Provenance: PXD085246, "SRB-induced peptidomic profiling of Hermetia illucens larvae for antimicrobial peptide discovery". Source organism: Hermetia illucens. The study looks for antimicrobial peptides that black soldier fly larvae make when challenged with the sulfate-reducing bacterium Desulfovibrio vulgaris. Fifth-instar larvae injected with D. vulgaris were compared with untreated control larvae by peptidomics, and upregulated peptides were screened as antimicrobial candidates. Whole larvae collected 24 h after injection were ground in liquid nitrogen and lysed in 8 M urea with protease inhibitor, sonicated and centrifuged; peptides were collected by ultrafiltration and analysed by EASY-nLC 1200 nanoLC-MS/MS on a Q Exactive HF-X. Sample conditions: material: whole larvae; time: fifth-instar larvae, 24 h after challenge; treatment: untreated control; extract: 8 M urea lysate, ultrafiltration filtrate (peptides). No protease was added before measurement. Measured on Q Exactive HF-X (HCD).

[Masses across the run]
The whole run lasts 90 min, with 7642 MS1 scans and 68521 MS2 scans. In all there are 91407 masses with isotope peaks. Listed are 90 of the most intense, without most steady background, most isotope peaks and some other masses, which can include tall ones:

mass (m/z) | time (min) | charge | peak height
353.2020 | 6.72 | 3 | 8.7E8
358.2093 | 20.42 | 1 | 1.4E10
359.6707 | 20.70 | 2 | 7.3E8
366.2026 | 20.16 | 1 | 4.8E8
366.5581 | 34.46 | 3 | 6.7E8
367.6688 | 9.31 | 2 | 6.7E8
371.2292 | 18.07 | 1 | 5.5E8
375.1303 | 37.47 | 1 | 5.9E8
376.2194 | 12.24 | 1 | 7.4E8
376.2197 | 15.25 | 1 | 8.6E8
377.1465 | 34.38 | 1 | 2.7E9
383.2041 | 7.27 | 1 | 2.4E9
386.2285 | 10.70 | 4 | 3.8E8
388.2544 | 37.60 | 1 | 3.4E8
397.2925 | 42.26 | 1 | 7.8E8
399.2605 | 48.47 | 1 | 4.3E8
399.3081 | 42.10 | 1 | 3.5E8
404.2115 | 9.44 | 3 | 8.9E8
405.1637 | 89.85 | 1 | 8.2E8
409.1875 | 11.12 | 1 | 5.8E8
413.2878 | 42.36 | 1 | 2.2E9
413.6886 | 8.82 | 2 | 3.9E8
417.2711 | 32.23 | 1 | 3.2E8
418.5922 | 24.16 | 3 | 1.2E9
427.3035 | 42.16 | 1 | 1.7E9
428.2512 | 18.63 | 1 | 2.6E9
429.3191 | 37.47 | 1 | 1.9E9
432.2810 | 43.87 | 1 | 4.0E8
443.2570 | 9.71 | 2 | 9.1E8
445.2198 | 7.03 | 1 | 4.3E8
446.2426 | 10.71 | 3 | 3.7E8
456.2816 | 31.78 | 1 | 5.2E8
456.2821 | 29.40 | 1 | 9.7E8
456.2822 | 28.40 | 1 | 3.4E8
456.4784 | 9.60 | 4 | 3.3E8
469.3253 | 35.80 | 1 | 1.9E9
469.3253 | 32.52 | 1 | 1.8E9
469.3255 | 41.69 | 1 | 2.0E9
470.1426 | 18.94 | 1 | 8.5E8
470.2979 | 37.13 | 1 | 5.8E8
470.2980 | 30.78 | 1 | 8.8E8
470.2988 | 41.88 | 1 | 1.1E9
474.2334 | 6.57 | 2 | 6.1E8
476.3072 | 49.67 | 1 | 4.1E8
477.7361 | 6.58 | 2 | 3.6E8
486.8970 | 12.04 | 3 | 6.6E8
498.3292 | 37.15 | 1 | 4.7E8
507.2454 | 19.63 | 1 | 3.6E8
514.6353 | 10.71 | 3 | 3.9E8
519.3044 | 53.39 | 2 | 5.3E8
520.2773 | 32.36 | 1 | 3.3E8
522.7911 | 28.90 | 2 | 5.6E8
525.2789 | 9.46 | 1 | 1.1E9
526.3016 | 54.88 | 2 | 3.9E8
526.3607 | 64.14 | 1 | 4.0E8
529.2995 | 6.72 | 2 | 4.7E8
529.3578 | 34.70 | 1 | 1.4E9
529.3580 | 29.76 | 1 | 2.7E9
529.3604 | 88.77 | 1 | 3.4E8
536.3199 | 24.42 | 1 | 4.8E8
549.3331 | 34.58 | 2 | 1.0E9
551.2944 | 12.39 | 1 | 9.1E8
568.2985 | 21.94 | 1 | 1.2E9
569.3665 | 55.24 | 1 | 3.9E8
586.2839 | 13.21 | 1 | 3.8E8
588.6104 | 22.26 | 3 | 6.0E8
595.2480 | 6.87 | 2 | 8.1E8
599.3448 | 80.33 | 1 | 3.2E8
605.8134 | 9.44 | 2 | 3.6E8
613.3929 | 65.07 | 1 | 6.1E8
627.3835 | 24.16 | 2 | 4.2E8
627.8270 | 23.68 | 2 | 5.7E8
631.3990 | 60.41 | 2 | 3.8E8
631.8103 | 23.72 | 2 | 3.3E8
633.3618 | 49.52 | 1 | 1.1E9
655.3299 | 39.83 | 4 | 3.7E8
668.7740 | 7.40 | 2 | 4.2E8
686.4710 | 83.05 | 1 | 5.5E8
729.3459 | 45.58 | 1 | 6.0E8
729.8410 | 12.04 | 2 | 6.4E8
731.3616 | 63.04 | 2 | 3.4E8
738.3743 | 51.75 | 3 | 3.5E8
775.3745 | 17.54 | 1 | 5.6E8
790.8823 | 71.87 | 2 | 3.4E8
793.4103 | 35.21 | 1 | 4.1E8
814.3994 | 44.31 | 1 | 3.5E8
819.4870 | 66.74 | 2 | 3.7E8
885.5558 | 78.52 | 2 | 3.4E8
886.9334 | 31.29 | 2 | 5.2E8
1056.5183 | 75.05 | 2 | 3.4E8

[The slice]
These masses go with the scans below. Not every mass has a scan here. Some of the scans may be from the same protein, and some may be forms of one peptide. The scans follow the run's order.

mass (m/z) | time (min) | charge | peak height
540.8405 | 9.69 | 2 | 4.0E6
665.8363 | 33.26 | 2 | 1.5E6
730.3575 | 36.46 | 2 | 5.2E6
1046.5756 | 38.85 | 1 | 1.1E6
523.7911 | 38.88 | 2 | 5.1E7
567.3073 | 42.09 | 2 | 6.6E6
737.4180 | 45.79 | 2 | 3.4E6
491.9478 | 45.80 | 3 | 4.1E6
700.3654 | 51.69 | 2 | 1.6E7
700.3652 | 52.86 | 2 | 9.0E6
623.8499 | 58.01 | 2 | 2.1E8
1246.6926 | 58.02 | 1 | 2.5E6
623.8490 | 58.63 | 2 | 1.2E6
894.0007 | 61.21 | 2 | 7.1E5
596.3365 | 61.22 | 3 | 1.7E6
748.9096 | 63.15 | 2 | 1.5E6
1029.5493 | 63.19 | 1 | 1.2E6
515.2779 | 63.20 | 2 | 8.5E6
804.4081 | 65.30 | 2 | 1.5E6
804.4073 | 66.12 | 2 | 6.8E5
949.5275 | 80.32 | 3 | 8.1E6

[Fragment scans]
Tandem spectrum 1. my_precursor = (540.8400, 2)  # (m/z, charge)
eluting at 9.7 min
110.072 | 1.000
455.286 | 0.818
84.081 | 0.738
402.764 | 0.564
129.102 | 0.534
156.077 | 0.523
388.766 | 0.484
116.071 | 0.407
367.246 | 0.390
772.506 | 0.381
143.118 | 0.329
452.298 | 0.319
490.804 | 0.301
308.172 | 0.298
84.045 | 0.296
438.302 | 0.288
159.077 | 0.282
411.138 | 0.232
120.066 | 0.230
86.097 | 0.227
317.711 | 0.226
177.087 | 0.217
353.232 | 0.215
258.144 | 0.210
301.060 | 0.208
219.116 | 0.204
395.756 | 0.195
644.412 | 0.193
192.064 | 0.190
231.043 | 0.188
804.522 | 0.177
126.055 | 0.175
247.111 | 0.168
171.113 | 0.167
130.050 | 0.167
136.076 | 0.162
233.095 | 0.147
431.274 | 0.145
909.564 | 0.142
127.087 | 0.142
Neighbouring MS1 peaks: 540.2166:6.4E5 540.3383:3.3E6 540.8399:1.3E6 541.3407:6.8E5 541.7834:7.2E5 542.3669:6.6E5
ID: unknown

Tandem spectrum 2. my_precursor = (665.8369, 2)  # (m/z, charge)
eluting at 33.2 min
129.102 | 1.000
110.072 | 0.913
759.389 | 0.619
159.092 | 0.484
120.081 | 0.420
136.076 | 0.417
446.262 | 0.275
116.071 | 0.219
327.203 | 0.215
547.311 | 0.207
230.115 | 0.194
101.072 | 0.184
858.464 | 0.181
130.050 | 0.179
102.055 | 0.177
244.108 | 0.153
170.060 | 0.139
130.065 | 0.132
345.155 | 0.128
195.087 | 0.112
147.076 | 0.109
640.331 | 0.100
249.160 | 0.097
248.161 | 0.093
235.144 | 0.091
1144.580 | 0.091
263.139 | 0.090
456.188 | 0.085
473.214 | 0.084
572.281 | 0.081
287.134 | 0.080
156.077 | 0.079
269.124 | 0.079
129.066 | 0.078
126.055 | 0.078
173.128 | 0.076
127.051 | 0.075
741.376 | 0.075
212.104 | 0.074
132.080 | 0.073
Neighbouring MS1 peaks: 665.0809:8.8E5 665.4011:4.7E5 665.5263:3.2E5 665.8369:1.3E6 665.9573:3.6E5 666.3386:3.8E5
ID: WGTQVPDTPTKT (99%)
Source protein: Uncharacterized protein (HERILL_LOCUS2978, A0A7R8UFT6)
Peak assignments: 101.072 imm(Q) | 102.055 y1-H2O | 159.092 imm(W) | 244.108 b2 | 248.161 y2 | 269.124 internal GTQ-H2O | 287.134 internal GTQ | 327.203 internal PTK | 345.155 b3 | 446.262 y4 | 456.188 b4-NH3 | 473.214 b4 | 547.311 y5 | 572.281 b5 | 640.331 internal PDTPTK | 741.376 y7-H2O | 759.389 y7 | 858.464 y8 | 1144.580 y11

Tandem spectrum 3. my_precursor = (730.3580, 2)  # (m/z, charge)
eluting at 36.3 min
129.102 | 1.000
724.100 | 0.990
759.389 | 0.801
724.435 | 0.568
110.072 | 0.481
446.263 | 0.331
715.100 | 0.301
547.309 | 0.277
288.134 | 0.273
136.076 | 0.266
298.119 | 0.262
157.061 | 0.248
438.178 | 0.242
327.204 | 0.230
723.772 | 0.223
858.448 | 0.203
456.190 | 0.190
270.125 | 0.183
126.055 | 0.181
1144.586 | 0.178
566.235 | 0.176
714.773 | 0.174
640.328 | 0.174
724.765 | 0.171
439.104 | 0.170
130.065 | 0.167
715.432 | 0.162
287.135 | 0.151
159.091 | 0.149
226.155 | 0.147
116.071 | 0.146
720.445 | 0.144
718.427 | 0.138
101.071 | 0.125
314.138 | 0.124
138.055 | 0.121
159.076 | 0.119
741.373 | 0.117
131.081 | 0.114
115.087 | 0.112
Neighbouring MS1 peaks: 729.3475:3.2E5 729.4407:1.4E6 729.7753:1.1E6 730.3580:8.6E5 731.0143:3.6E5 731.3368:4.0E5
Compared with scan 2, the neutral mass is about 129.04 Da heavier. Shared peaks include scan 2's y4, y5, y7 and y11.
ID: EWGTQVPDTPTKT (90%)
Source protein: Uncharacterized protein (HERILL_LOCUS2978, A0A7R8UFT6)
Peak assignments: 101.071 imm(Q) | 159.091 imm(W) | 287.135 internal GTQ | 288.134 a2 | 298.119 b2-H2O | 314.138 internal PDT | 327.204 internal PTK | 446.263 y4 | 456.190 b4-H2O | 547.309 y5 | 640.328 internal PDTPTK | 741.373 y7-H2O | 759.389 y7 | 1144.586 y11

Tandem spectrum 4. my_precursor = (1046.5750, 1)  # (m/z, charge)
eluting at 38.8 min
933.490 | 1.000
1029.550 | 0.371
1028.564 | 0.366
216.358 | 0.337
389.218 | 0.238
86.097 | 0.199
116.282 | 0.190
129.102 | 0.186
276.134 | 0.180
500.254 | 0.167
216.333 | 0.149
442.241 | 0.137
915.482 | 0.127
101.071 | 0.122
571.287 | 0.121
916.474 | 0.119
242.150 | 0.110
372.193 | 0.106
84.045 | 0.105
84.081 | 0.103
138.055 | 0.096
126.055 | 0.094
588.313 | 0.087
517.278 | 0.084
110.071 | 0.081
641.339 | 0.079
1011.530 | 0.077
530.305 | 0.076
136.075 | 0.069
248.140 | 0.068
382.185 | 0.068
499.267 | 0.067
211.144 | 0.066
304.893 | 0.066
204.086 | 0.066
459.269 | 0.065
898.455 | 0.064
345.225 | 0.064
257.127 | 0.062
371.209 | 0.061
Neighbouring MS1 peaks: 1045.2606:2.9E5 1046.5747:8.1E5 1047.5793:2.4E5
ID: QFLQANGRL (99%)
Source protein: Uncharacterized protein (HERILL_LOCUS122, A0A7R8YLT3)
Peak assignments: 84.045 imm(Q-NH3) | 86.097 imm(L/I) | 101.071 a1 | 242.150 internal LQ | 248.140 a2 | 276.134 b2 | 345.225 y3 | 389.218 b3 | 442.241 y4-NH3 | 459.269 y4 | 499.267 b4-H2O | 500.254 b4-NH3 | 517.278 b4 | 530.305 y5 | 571.287 b5-NH3 | 588.313 b5 | 641.339 y6-NH3 | 898.455 b8-NH3 | 915.482 b8 | 1028.564 parent-H2O | 1029.550 parent-NH3

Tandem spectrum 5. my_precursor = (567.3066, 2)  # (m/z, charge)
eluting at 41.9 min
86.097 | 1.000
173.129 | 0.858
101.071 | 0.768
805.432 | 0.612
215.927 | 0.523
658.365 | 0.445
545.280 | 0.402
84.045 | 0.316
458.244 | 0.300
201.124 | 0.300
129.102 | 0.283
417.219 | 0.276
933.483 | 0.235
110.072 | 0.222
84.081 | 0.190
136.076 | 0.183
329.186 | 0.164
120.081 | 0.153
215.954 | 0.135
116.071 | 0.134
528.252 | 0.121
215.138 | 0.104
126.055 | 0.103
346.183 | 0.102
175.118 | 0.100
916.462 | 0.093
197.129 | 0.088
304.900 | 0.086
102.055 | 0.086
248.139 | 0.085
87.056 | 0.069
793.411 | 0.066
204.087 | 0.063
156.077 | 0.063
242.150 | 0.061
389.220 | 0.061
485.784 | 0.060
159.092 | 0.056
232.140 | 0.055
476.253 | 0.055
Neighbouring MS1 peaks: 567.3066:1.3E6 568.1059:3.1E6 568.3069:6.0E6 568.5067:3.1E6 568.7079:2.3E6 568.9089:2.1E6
ID: SLQFLQANGR (99%)
Source protein: Uncharacterized protein (HERILL_LOCUS122, A0A7R8YLT3)
Peak assignments: 84.045 imm(Q-NH3) | 86.097 imm(L/I) | 87.056 imm(N) | 101.071 imm(Q) | 120.081 imm(F) | 173.129 a2 | 175.118 y1 | 201.124 b2 | 232.140 y2 | 242.150 internal LQ | 329.186 b3 | 346.183 y3 | 389.220 internal LQF | 417.219 y4 | 458.244 b4-H2O | 476.253 b4 | 528.252 y5-NH3 | 545.280 y5 | 658.365 y6 | 805.432 y7 | 916.462 y8-NH3 | 933.483 y8

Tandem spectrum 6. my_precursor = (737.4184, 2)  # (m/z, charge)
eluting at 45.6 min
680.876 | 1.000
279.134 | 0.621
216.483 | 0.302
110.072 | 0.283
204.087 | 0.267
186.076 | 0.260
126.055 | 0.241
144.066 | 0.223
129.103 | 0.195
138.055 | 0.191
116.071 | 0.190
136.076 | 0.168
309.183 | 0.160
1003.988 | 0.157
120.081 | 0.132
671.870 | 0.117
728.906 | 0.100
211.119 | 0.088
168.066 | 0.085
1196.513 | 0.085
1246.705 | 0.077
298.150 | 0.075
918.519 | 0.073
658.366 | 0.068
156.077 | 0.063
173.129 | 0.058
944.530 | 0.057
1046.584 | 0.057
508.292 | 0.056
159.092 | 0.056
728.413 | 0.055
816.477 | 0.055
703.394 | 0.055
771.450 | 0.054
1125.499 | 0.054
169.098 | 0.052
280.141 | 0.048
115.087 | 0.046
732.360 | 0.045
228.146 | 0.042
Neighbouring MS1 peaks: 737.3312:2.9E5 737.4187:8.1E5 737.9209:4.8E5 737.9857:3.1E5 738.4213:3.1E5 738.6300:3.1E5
Relative to scan 4, this peptide measures about 427.25 Da heavier. Moved by the same mass: scan 4's b2 to 703.394 (b6 here), b3 to 816.477 (b7 here), b4 to 944.530 (b8 here).
ID: ARSLQFLQANGRL (99%)
Source protein: Uncharacterized protein (HERILL_LOCUS122, A0A7R8YLT3)
Peak assignments: 120.081 imm(F) | 211.119 b2-NH3 | 228.146 b2 | 298.150 b3-NH3 | 508.292 b9 2+ | 658.366 y6 | 671.870 b12 2+ | 703.394 b6 | 728.413 parent-H2O 2+ | 728.906 parent-NH3 2+ | 771.450 y7 | 816.477 b7 | 918.519 y8 | 944.530 b8 | 1046.584 y9 | 1246.705 y11

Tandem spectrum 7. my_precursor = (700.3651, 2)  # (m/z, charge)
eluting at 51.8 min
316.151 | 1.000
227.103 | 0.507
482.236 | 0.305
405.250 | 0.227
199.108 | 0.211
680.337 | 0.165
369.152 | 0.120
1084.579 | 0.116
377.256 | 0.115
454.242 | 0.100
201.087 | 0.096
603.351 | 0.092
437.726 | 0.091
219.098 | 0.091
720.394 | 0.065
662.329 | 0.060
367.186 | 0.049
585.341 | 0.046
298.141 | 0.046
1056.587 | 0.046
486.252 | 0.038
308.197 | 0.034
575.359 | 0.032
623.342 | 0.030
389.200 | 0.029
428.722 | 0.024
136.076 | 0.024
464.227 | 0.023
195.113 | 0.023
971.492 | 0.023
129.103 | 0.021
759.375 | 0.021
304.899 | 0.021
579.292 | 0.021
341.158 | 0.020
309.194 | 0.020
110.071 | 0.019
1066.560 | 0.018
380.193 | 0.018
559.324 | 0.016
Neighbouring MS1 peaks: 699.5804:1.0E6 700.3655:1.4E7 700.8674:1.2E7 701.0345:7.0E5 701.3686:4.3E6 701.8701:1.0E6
ID: SGSHIPTPPPIPEA (50%); or SGSHLPTPPPIPEA (50%)
Leucine and isoleucine cannot be told apart here.
Source protein: Uncharacterized protein (HERILL_LOCUS122, A0A7R8YLT3)
Peak assignments for the first candidate: 110.071 imm(H) | 195.113 internal PP | 199.108 internal PT | 201.087 y2-H2O | 219.098 y2 | 227.103 internal PE | 298.141 y3-H2O | 308.197 internal PPI | 316.151 y3 | 341.158 a4 | 369.152 b4 | 380.193 b8-H2O 2+ | 389.200 b8 2+ | 405.250 internal PPPI | 428.722 b9-H2O 2+ | 437.726 b9 2+ | 454.242 a5 | 464.227 b5-H2O | 482.236 b5 | 486.252 b10 2+ | 579.292 b6 | 603.351 internal PTPPPI | 623.342 y6 | 662.329 b7-H2O | 680.337 b7 | 720.394 y7 | 759.375 b8-H2O | 971.492 b10 | 1056.587 a11 | 1084.579 b11

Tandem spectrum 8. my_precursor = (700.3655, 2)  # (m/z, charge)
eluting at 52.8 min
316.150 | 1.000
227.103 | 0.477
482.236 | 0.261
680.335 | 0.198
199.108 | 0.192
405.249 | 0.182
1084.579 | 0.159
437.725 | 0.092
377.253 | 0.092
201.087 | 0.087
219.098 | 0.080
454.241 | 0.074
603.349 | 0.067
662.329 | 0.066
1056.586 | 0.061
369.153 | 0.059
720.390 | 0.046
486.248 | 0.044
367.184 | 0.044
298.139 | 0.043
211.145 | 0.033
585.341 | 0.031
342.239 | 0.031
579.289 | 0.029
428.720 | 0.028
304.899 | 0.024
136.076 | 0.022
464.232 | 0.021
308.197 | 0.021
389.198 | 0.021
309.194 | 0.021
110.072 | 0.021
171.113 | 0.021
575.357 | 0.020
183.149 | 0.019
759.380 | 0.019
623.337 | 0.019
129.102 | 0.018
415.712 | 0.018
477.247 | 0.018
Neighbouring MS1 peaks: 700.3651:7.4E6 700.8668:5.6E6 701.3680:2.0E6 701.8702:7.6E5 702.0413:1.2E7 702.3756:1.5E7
ID: SGSHIPTPPPIPEA (50%); or SGSHLPTPPPIPEA (50%)
Leucine and isoleucine cannot be told apart here.
Source protein: Uncharacterized protein (HERILL_LOCUS122, A0A7R8YLT3)
Peak assignments for the first candidate: 110.072 imm(H) | 171.113 internal PT-CO | 183.149 internal IP-CO | 199.108 internal PT | 201.087 y2-H2O | 211.145 internal IP | 219.098 y2 | 227.103 internal PE | 298.139 y3-H2O | 308.197 internal PPI | 316.150 y3 | 369.153 b4 | 389.198 b8 2+ | 405.249 internal PPPI | 428.720 b9-H2O 2+ | 437.725 b9 2+ | 454.241 a5 | 477.247 b10-H2O 2+ | 482.236 b5 | 486.248 b10 2+ | 579.289 b6 | 603.349 internal PTPPPI | 623.337 y6 | 662.329 b7-H2O | 680.335 b7 | 720.390 y7 | 759.380 b8-H2O | 1056.586 a11 | 1084.579 b11

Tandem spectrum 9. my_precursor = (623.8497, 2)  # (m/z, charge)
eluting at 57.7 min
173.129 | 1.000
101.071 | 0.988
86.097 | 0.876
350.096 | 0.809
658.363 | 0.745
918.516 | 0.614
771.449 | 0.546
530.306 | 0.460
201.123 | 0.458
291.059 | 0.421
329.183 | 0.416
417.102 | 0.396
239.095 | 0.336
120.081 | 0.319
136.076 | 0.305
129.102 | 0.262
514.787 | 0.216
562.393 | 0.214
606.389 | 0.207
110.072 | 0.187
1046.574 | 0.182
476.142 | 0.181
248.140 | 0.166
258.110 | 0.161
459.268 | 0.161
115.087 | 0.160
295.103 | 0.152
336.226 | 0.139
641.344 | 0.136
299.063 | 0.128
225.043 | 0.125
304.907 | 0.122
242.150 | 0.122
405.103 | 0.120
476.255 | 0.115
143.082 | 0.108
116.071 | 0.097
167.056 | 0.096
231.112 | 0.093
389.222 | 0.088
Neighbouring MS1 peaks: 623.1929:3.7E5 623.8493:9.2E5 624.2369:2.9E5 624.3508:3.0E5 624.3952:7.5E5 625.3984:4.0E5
Relative to scan 5, the neutral mass is about 113.09 Da heavier. Shared peaks include that scan's b2, b3 and b4. Moved by the same mass: that scan's y3 to 459.268 (y4 here), y4 to 530.306 (y5 here), y5 to 658.363 (y6 here), y6 to 771.449 (y7 here), y7 to 918.516 (y8 here).
ID: SLQFLQANGRL (99%)
Source protein: Uncharacterized protein (HERILL_LOCUS122, A0A7R8YLT3)
Peak assignments: 86.097 imm(L/I) | 101.071 imm(Q) | 120.081 imm(F) | 173.129 a2 | 201.123 b2 | 242.150 internal LQ | 329.183 b3 | 389.222 internal LQF | 459.268 y4 | 476.255 b4 | 530.306 y5 | 641.344 y6-NH3 | 658.363 y6 | 771.449 y7 | 918.516 y8 | 1046.574 y9

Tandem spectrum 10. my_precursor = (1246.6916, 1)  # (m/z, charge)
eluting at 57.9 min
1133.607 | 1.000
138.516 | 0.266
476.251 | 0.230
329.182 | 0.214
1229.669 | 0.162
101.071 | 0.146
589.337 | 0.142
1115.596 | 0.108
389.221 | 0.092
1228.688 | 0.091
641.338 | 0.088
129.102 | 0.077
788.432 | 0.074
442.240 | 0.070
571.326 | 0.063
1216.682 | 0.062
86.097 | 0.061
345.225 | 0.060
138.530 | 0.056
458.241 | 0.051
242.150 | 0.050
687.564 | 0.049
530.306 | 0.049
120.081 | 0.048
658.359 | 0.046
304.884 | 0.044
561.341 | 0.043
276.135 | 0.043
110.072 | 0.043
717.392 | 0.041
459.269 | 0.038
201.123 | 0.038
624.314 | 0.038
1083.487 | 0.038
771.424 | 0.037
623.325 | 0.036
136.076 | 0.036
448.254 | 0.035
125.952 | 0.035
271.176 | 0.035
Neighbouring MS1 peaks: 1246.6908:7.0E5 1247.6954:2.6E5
Same neutral mass as scan 9, at another charge and at about the same time. Recurring here: scan 9's b2, b3, b4, y4, y5 and y6.
ID: SLQFLQANGRL (99%)
Source protein: Uncharacterized protein (HERILL_LOCUS122, A0A7R8YLT3)
Peak assignments: 86.097 imm(L/I) | 101.071 imm(Q) | 120.081 imm(F) | 201.123 b2 | 329.182 b3 | 345.225 y3 | 389.221 internal LQF | 448.254 a4 | 459.269 y4 | 476.251 b4 | 530.306 y5 | 561.341 a5 | 571.326 b5-H2O | 589.337 b5 | 641.338 y6-NH3 | 658.359 y6 | 717.392 b6 | 788.432 b7 | 1115.596 b10 | 1228.688 parent-H2O | 1229.669 parent-NH3

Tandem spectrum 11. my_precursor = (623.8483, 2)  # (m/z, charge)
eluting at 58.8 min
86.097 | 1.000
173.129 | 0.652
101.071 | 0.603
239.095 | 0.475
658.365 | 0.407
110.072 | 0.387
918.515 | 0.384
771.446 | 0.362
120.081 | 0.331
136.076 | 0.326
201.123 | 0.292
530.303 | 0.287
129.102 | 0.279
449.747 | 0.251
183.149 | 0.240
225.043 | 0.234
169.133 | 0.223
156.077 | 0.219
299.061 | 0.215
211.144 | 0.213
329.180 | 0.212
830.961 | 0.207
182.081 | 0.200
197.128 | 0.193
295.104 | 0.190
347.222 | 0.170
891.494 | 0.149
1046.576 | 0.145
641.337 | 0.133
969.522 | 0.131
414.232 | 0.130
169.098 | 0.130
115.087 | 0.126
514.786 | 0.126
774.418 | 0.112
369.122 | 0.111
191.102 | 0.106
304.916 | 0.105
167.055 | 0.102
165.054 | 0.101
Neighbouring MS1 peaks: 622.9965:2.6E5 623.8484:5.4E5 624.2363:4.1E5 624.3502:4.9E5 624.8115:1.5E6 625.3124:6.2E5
The same neutral mass as scan 10, at another charge. The peaks in common include scan 10's b2, b3, y5 and y6.
ID: SLQFLQANGRL (99%)
Source protein: Uncharacterized protein (HERILL_LOCUS122, A0A7R8YLT3)
Peak assignments: 86.097 imm(L/I) | 101.071 imm(Q) | 120.081 imm(F) | 173.129 a2 | 201.123 b2 | 329.180 b3 | 530.303 y5 | 641.337 y6-NH3 | 658.365 y6 | 771.446 y7 | 918.515 y8 | 1046.576 y9

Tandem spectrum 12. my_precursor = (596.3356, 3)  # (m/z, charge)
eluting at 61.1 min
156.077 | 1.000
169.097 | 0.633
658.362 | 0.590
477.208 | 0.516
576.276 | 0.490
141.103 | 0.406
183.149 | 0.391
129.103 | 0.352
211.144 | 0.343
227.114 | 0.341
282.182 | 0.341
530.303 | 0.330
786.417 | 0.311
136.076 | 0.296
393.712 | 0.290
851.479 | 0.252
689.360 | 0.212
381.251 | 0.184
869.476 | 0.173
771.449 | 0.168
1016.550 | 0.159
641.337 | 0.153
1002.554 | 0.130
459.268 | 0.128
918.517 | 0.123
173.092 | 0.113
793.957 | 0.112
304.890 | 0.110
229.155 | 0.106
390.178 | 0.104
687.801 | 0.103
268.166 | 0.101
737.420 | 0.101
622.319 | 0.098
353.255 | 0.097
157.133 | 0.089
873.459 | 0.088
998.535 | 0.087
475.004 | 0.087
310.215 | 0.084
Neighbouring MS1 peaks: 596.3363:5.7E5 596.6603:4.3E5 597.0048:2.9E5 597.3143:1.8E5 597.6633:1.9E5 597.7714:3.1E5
Against scan 6, this peptide measures about 313.16 Da heavier. Shared peaks include scan 6's y6, y7 and y8. Moved by the same mass: scan 6's b6 to 1016.550 (b9 here).
ID: EAIARSLQFLQANGRL (90%)
Source protein: Uncharacterized protein (HERILL_LOCUS122, A0A7R8YLT3)
Peak assignments: 173.092 a2 | 459.268 y4 | 530.303 y5 | 641.337 y6-NH3 | 658.362 y6 | 737.420 y13 2+ | 771.449 y7 | 793.957 y14 2+ | 851.479 b8-H2O | 869.476 b8 | 918.517 y8 | 998.535 b9-H2O | 1016.550 b9

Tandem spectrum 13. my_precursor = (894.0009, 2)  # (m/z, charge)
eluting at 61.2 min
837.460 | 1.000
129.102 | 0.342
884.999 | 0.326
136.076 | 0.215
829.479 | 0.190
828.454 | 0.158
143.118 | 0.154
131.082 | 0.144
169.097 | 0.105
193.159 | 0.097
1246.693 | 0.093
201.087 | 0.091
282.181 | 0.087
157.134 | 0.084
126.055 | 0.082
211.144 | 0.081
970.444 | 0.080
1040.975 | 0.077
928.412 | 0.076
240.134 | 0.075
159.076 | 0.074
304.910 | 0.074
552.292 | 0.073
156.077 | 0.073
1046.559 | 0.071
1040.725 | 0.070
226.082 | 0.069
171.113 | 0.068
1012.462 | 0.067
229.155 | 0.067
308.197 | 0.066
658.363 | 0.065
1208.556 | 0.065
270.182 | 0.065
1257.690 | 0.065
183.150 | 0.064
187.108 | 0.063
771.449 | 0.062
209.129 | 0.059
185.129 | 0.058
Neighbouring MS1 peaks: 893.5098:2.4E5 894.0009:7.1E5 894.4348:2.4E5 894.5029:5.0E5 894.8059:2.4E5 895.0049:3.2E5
Relative to scan 6, this peptide measures about 313.16 Da heavier. The peaks in common include scan 6's y6, y7 and y11. Shifted by that mass, divided by the ion's charge: scan 6's b8 to 1257.690 (b11 here), b12 2+ to 828.454 (b15 2+ here).
ID: EAIARSLQFLQANGRL (99%)
Source protein: Uncharacterized protein (HERILL_LOCUS122, A0A7R8YLT3)
Peak assignments: 201.087 b2 | 658.363 y6 | 771.449 y7 | 828.454 b15 2+ | 829.479 y15 2+ | 884.999 parent-H2O 2+ | 1246.693 y11 | 1257.690 b11

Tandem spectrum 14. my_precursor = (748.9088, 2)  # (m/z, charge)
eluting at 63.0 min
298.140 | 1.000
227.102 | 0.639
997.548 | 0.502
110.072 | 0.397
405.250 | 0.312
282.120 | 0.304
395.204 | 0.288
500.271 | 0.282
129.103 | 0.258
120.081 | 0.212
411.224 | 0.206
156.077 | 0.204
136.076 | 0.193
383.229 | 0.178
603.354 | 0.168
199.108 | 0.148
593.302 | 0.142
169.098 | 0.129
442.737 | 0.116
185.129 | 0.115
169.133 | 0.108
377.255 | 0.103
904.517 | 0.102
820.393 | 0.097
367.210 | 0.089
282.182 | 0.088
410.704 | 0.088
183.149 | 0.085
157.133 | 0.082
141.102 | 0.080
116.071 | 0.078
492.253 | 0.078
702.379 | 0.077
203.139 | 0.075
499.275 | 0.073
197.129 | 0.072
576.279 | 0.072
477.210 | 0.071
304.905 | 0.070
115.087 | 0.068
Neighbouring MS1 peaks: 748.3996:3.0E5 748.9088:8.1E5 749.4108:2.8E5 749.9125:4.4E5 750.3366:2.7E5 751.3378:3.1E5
ID: GSHIPTPPPIPEAIA (99%)
Source protein: Uncharacterized protein (HERILL_LOCUS122, A0A7R8YLT3)
Peak assignments: 110.072 imm(H) | 185.129 y2-H2O | 203.139 y2 | 282.120 b3 | 298.140 internal PEA | 367.210 a4 | 395.204 b4 | 405.250 internal PPPI | 411.224 internal IPEA | 442.737 b9 2+ | 492.253 b5 | 499.275 b10 2+ | 500.271 y5 | 593.302 b6 | 603.354 internal PTPPPI | 904.517 y9 | 997.548 b10

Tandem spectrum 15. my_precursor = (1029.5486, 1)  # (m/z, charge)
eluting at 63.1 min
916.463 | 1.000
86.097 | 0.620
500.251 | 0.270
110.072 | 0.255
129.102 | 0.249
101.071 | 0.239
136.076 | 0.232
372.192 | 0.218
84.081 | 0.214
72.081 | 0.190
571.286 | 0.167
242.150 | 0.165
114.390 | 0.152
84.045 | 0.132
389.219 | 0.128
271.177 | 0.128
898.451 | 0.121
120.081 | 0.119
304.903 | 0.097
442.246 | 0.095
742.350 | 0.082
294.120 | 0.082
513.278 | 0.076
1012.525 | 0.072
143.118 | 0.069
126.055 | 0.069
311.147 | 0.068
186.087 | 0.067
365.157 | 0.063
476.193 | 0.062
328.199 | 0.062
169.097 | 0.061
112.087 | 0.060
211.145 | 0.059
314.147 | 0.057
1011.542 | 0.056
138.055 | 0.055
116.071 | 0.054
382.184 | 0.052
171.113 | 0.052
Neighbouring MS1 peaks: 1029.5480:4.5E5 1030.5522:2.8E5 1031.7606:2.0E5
Against scan 4, this peptide measures about 17.03 Da lighter. Moved by the same mass: that scan's b3 to 372.192, b4 to 500.251, b5 to 571.286, b8 to 898.451.
ID: [-17.0265]-QFLQANGRL (99%)
Source protein: Uncharacterized protein (HERILL_LOCUS122, A0A7R8YLT3)
Peak assignments: 84.045 a1 | 86.097 imm(L/I) | 101.071 imm(Q) | 112.087 imm(R-NH3) | 120.081 imm(F) | 314.147 internal QAN | 372.192 b3 | 389.219 internal FLQ | 500.251 b4 | 513.278 y5-NH3 | 571.286 b5 | 742.350 b7 | 898.451 b8 | 1011.542 parent-H2O | 1012.525 parent-NH3

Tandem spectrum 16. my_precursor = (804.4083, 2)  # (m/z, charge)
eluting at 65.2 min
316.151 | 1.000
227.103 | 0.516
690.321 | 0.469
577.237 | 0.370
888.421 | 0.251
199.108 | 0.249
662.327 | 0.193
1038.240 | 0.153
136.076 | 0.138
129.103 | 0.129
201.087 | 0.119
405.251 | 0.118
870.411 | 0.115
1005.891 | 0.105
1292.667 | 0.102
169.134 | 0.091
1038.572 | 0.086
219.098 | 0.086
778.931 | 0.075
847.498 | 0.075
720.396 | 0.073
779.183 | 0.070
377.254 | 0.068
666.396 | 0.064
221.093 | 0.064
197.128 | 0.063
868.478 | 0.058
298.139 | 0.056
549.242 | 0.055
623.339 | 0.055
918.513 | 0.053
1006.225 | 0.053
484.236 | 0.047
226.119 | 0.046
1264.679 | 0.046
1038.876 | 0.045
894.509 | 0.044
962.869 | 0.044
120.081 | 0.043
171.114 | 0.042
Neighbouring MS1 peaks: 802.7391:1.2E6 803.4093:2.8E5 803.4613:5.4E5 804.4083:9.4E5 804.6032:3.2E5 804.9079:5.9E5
ID: [-17.0265]-QPSGSHIPTPPPIPEA (45%); or [-17.0265]-QPSGSHLPTPPPIPEA (45%)
Leucine and isoleucine cannot be told apart here.
Source protein: Uncharacterized protein (HERILL_LOCUS122, A0A7R8YLT3)
Peak assignments for the first candidate: 171.114 internal PT-CO | 199.108 internal PT | 201.087 y2-H2O | 219.098 y2 | 227.103 internal PE | 298.139 y3-H2O | 316.151 y3 | 405.251 internal PPPI | 484.236 b10-H2O 2+ | 549.242 a6 | 577.237 b6 | 623.339 y6 | 662.327 a7 | 690.321 b7 | 720.396 y7 | 870.411 b9-H2O | 888.421 b9 | 1292.667 b13

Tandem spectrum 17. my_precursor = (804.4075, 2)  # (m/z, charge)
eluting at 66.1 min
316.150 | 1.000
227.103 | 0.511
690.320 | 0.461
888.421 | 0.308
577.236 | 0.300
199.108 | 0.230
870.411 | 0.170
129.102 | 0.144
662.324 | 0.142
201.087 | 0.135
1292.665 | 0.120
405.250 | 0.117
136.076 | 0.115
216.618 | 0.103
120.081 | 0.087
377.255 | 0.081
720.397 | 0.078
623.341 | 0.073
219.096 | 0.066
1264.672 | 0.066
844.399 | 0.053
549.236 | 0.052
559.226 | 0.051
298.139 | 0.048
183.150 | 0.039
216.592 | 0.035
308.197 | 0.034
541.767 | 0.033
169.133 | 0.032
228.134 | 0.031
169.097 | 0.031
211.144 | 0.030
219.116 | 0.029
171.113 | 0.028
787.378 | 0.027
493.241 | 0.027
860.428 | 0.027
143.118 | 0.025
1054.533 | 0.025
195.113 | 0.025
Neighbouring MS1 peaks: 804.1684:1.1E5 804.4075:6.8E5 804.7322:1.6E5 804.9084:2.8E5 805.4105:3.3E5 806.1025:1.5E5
ID: [-17.0265]-QPSGSHIPTPPPIPEA (50%); or [-17.0265]-QPSGSHLPTPPPIPEA (50%)
Leucine and isoleucine cannot be told apart here.
Source protein: Uncharacterized protein (HERILL_LOCUS122, A0A7R8YLT3)
Peak assignments for the first candidate: 171.113 internal PT-CO | 183.150 internal IP-CO | 195.113 internal PP | 199.108 internal PT | 201.087 y2-H2O | 211.144 internal IP | 219.096 y2 | 227.103 internal PE | 298.139 y3-H2O | 308.197 internal PPI | 316.150 y3 | 405.250 internal PPPI | 493.241 b10 2+ | 541.767 b11 2+ | 559.226 b6-H2O | 577.236 b6 | 623.341 y6 | 662.324 a7 | 690.320 b7 | 720.397 y7 | 787.378 b8 | 860.428 a9 | 870.411 b9-H2O | 888.421 b9 | 1264.672 a13 | 1292.665 b13

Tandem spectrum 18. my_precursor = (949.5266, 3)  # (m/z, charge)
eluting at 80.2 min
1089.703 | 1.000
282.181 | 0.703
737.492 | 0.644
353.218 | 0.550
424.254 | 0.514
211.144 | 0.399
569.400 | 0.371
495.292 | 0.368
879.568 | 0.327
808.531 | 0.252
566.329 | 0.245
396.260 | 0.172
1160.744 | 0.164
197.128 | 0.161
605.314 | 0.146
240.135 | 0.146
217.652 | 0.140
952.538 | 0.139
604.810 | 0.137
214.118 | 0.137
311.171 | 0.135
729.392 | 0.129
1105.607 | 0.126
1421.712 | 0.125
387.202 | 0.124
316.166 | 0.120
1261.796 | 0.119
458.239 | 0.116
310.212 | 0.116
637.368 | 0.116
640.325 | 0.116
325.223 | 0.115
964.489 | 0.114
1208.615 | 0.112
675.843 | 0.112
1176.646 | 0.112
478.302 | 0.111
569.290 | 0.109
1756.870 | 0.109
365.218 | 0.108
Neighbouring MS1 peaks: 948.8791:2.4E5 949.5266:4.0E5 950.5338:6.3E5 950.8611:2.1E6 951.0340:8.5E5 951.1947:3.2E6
ID: no reliable match

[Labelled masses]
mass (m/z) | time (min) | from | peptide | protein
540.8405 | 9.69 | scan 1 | unknown | -
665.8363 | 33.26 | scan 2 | WGTQVPDTPTKT | Uncharacterized protein (A0A7R8UFT6)
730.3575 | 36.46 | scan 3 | EWGTQVPDTPTKT | Uncharacterized protein (A0A7R8UFT6)
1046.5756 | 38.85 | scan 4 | QFLQANGRL | Uncharacterized protein (A0A7R8YLT3)
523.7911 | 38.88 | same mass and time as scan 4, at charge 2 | QFLQANGRL | Uncharacterized protein (A0A7R8YLT3)
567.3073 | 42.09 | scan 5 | SLQFLQANGR | Uncharacterized protein (A0A7R8YLT3)
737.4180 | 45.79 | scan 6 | ARSLQFLQANGRL | Uncharacterized protein (A0A7R8YLT3)
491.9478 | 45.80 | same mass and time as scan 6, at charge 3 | ARSLQFLQANGRL | Uncharacterized protein (A0A7R8YLT3)
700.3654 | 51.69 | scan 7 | SGSHIPTPPPIPEA (I or L uncertain) | Uncharacterized protein (A0A7R8YLT3)
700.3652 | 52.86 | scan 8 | SGSHIPTPPPIPEA (I or L uncertain) | Uncharacterized protein (A0A7R8YLT3)
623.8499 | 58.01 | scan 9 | SLQFLQANGRL | Uncharacterized protein (A0A7R8YLT3)
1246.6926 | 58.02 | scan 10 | SLQFLQANGRL | Uncharacterized protein (A0A7R8YLT3)
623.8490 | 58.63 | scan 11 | SLQFLQANGRL | Uncharacterized protein (A0A7R8YLT3)
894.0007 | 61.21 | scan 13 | EAIARSLQFLQANGRL | Uncharacterized protein (A0A7R8YLT3)
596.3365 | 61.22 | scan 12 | EAIARSLQFLQANGRL | Uncharacterized protein (A0A7R8YLT3)
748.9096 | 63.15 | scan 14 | GSHIPTPPPIPEAIA | Uncharacterized protein (A0A7R8YLT3)
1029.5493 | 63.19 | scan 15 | [-17.0265]-QFLQANGRL | Uncharacterized protein (A0A7R8YLT3)
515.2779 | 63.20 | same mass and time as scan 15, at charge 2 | [-17.0265]-QFLQANGRL | Uncharacterized protein (A0A7R8YLT3)
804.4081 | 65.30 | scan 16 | [-17.0265]-QPSGSHIPTPPPIPEA (I or L uncertain) | Uncharacterized protein (A0A7R8YLT3)
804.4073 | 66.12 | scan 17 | [-17.0265]-QPSGSHIPTPPPIPEA (I or L uncertain) | Uncharacterized protein (A0A7R8YLT3)
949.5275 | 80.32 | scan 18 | unknown | -

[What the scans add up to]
- Scans 2 and 3: 2 peptides of Uncharacterized protein (HERILL_LOCUS2978, A0A7R8UFT6). These scans cover residues 150-162 of its 185 residues.
- Scans 4, 5, 6, 7, 8, 9, 10, 11, 12, 13, 14, 15, 16 and 17: 8 peptides of Uncharacterized protein (HERILL_LOCUS122, A0A7R8YLT3). These scans cover residues 140-169 of its 169 residues.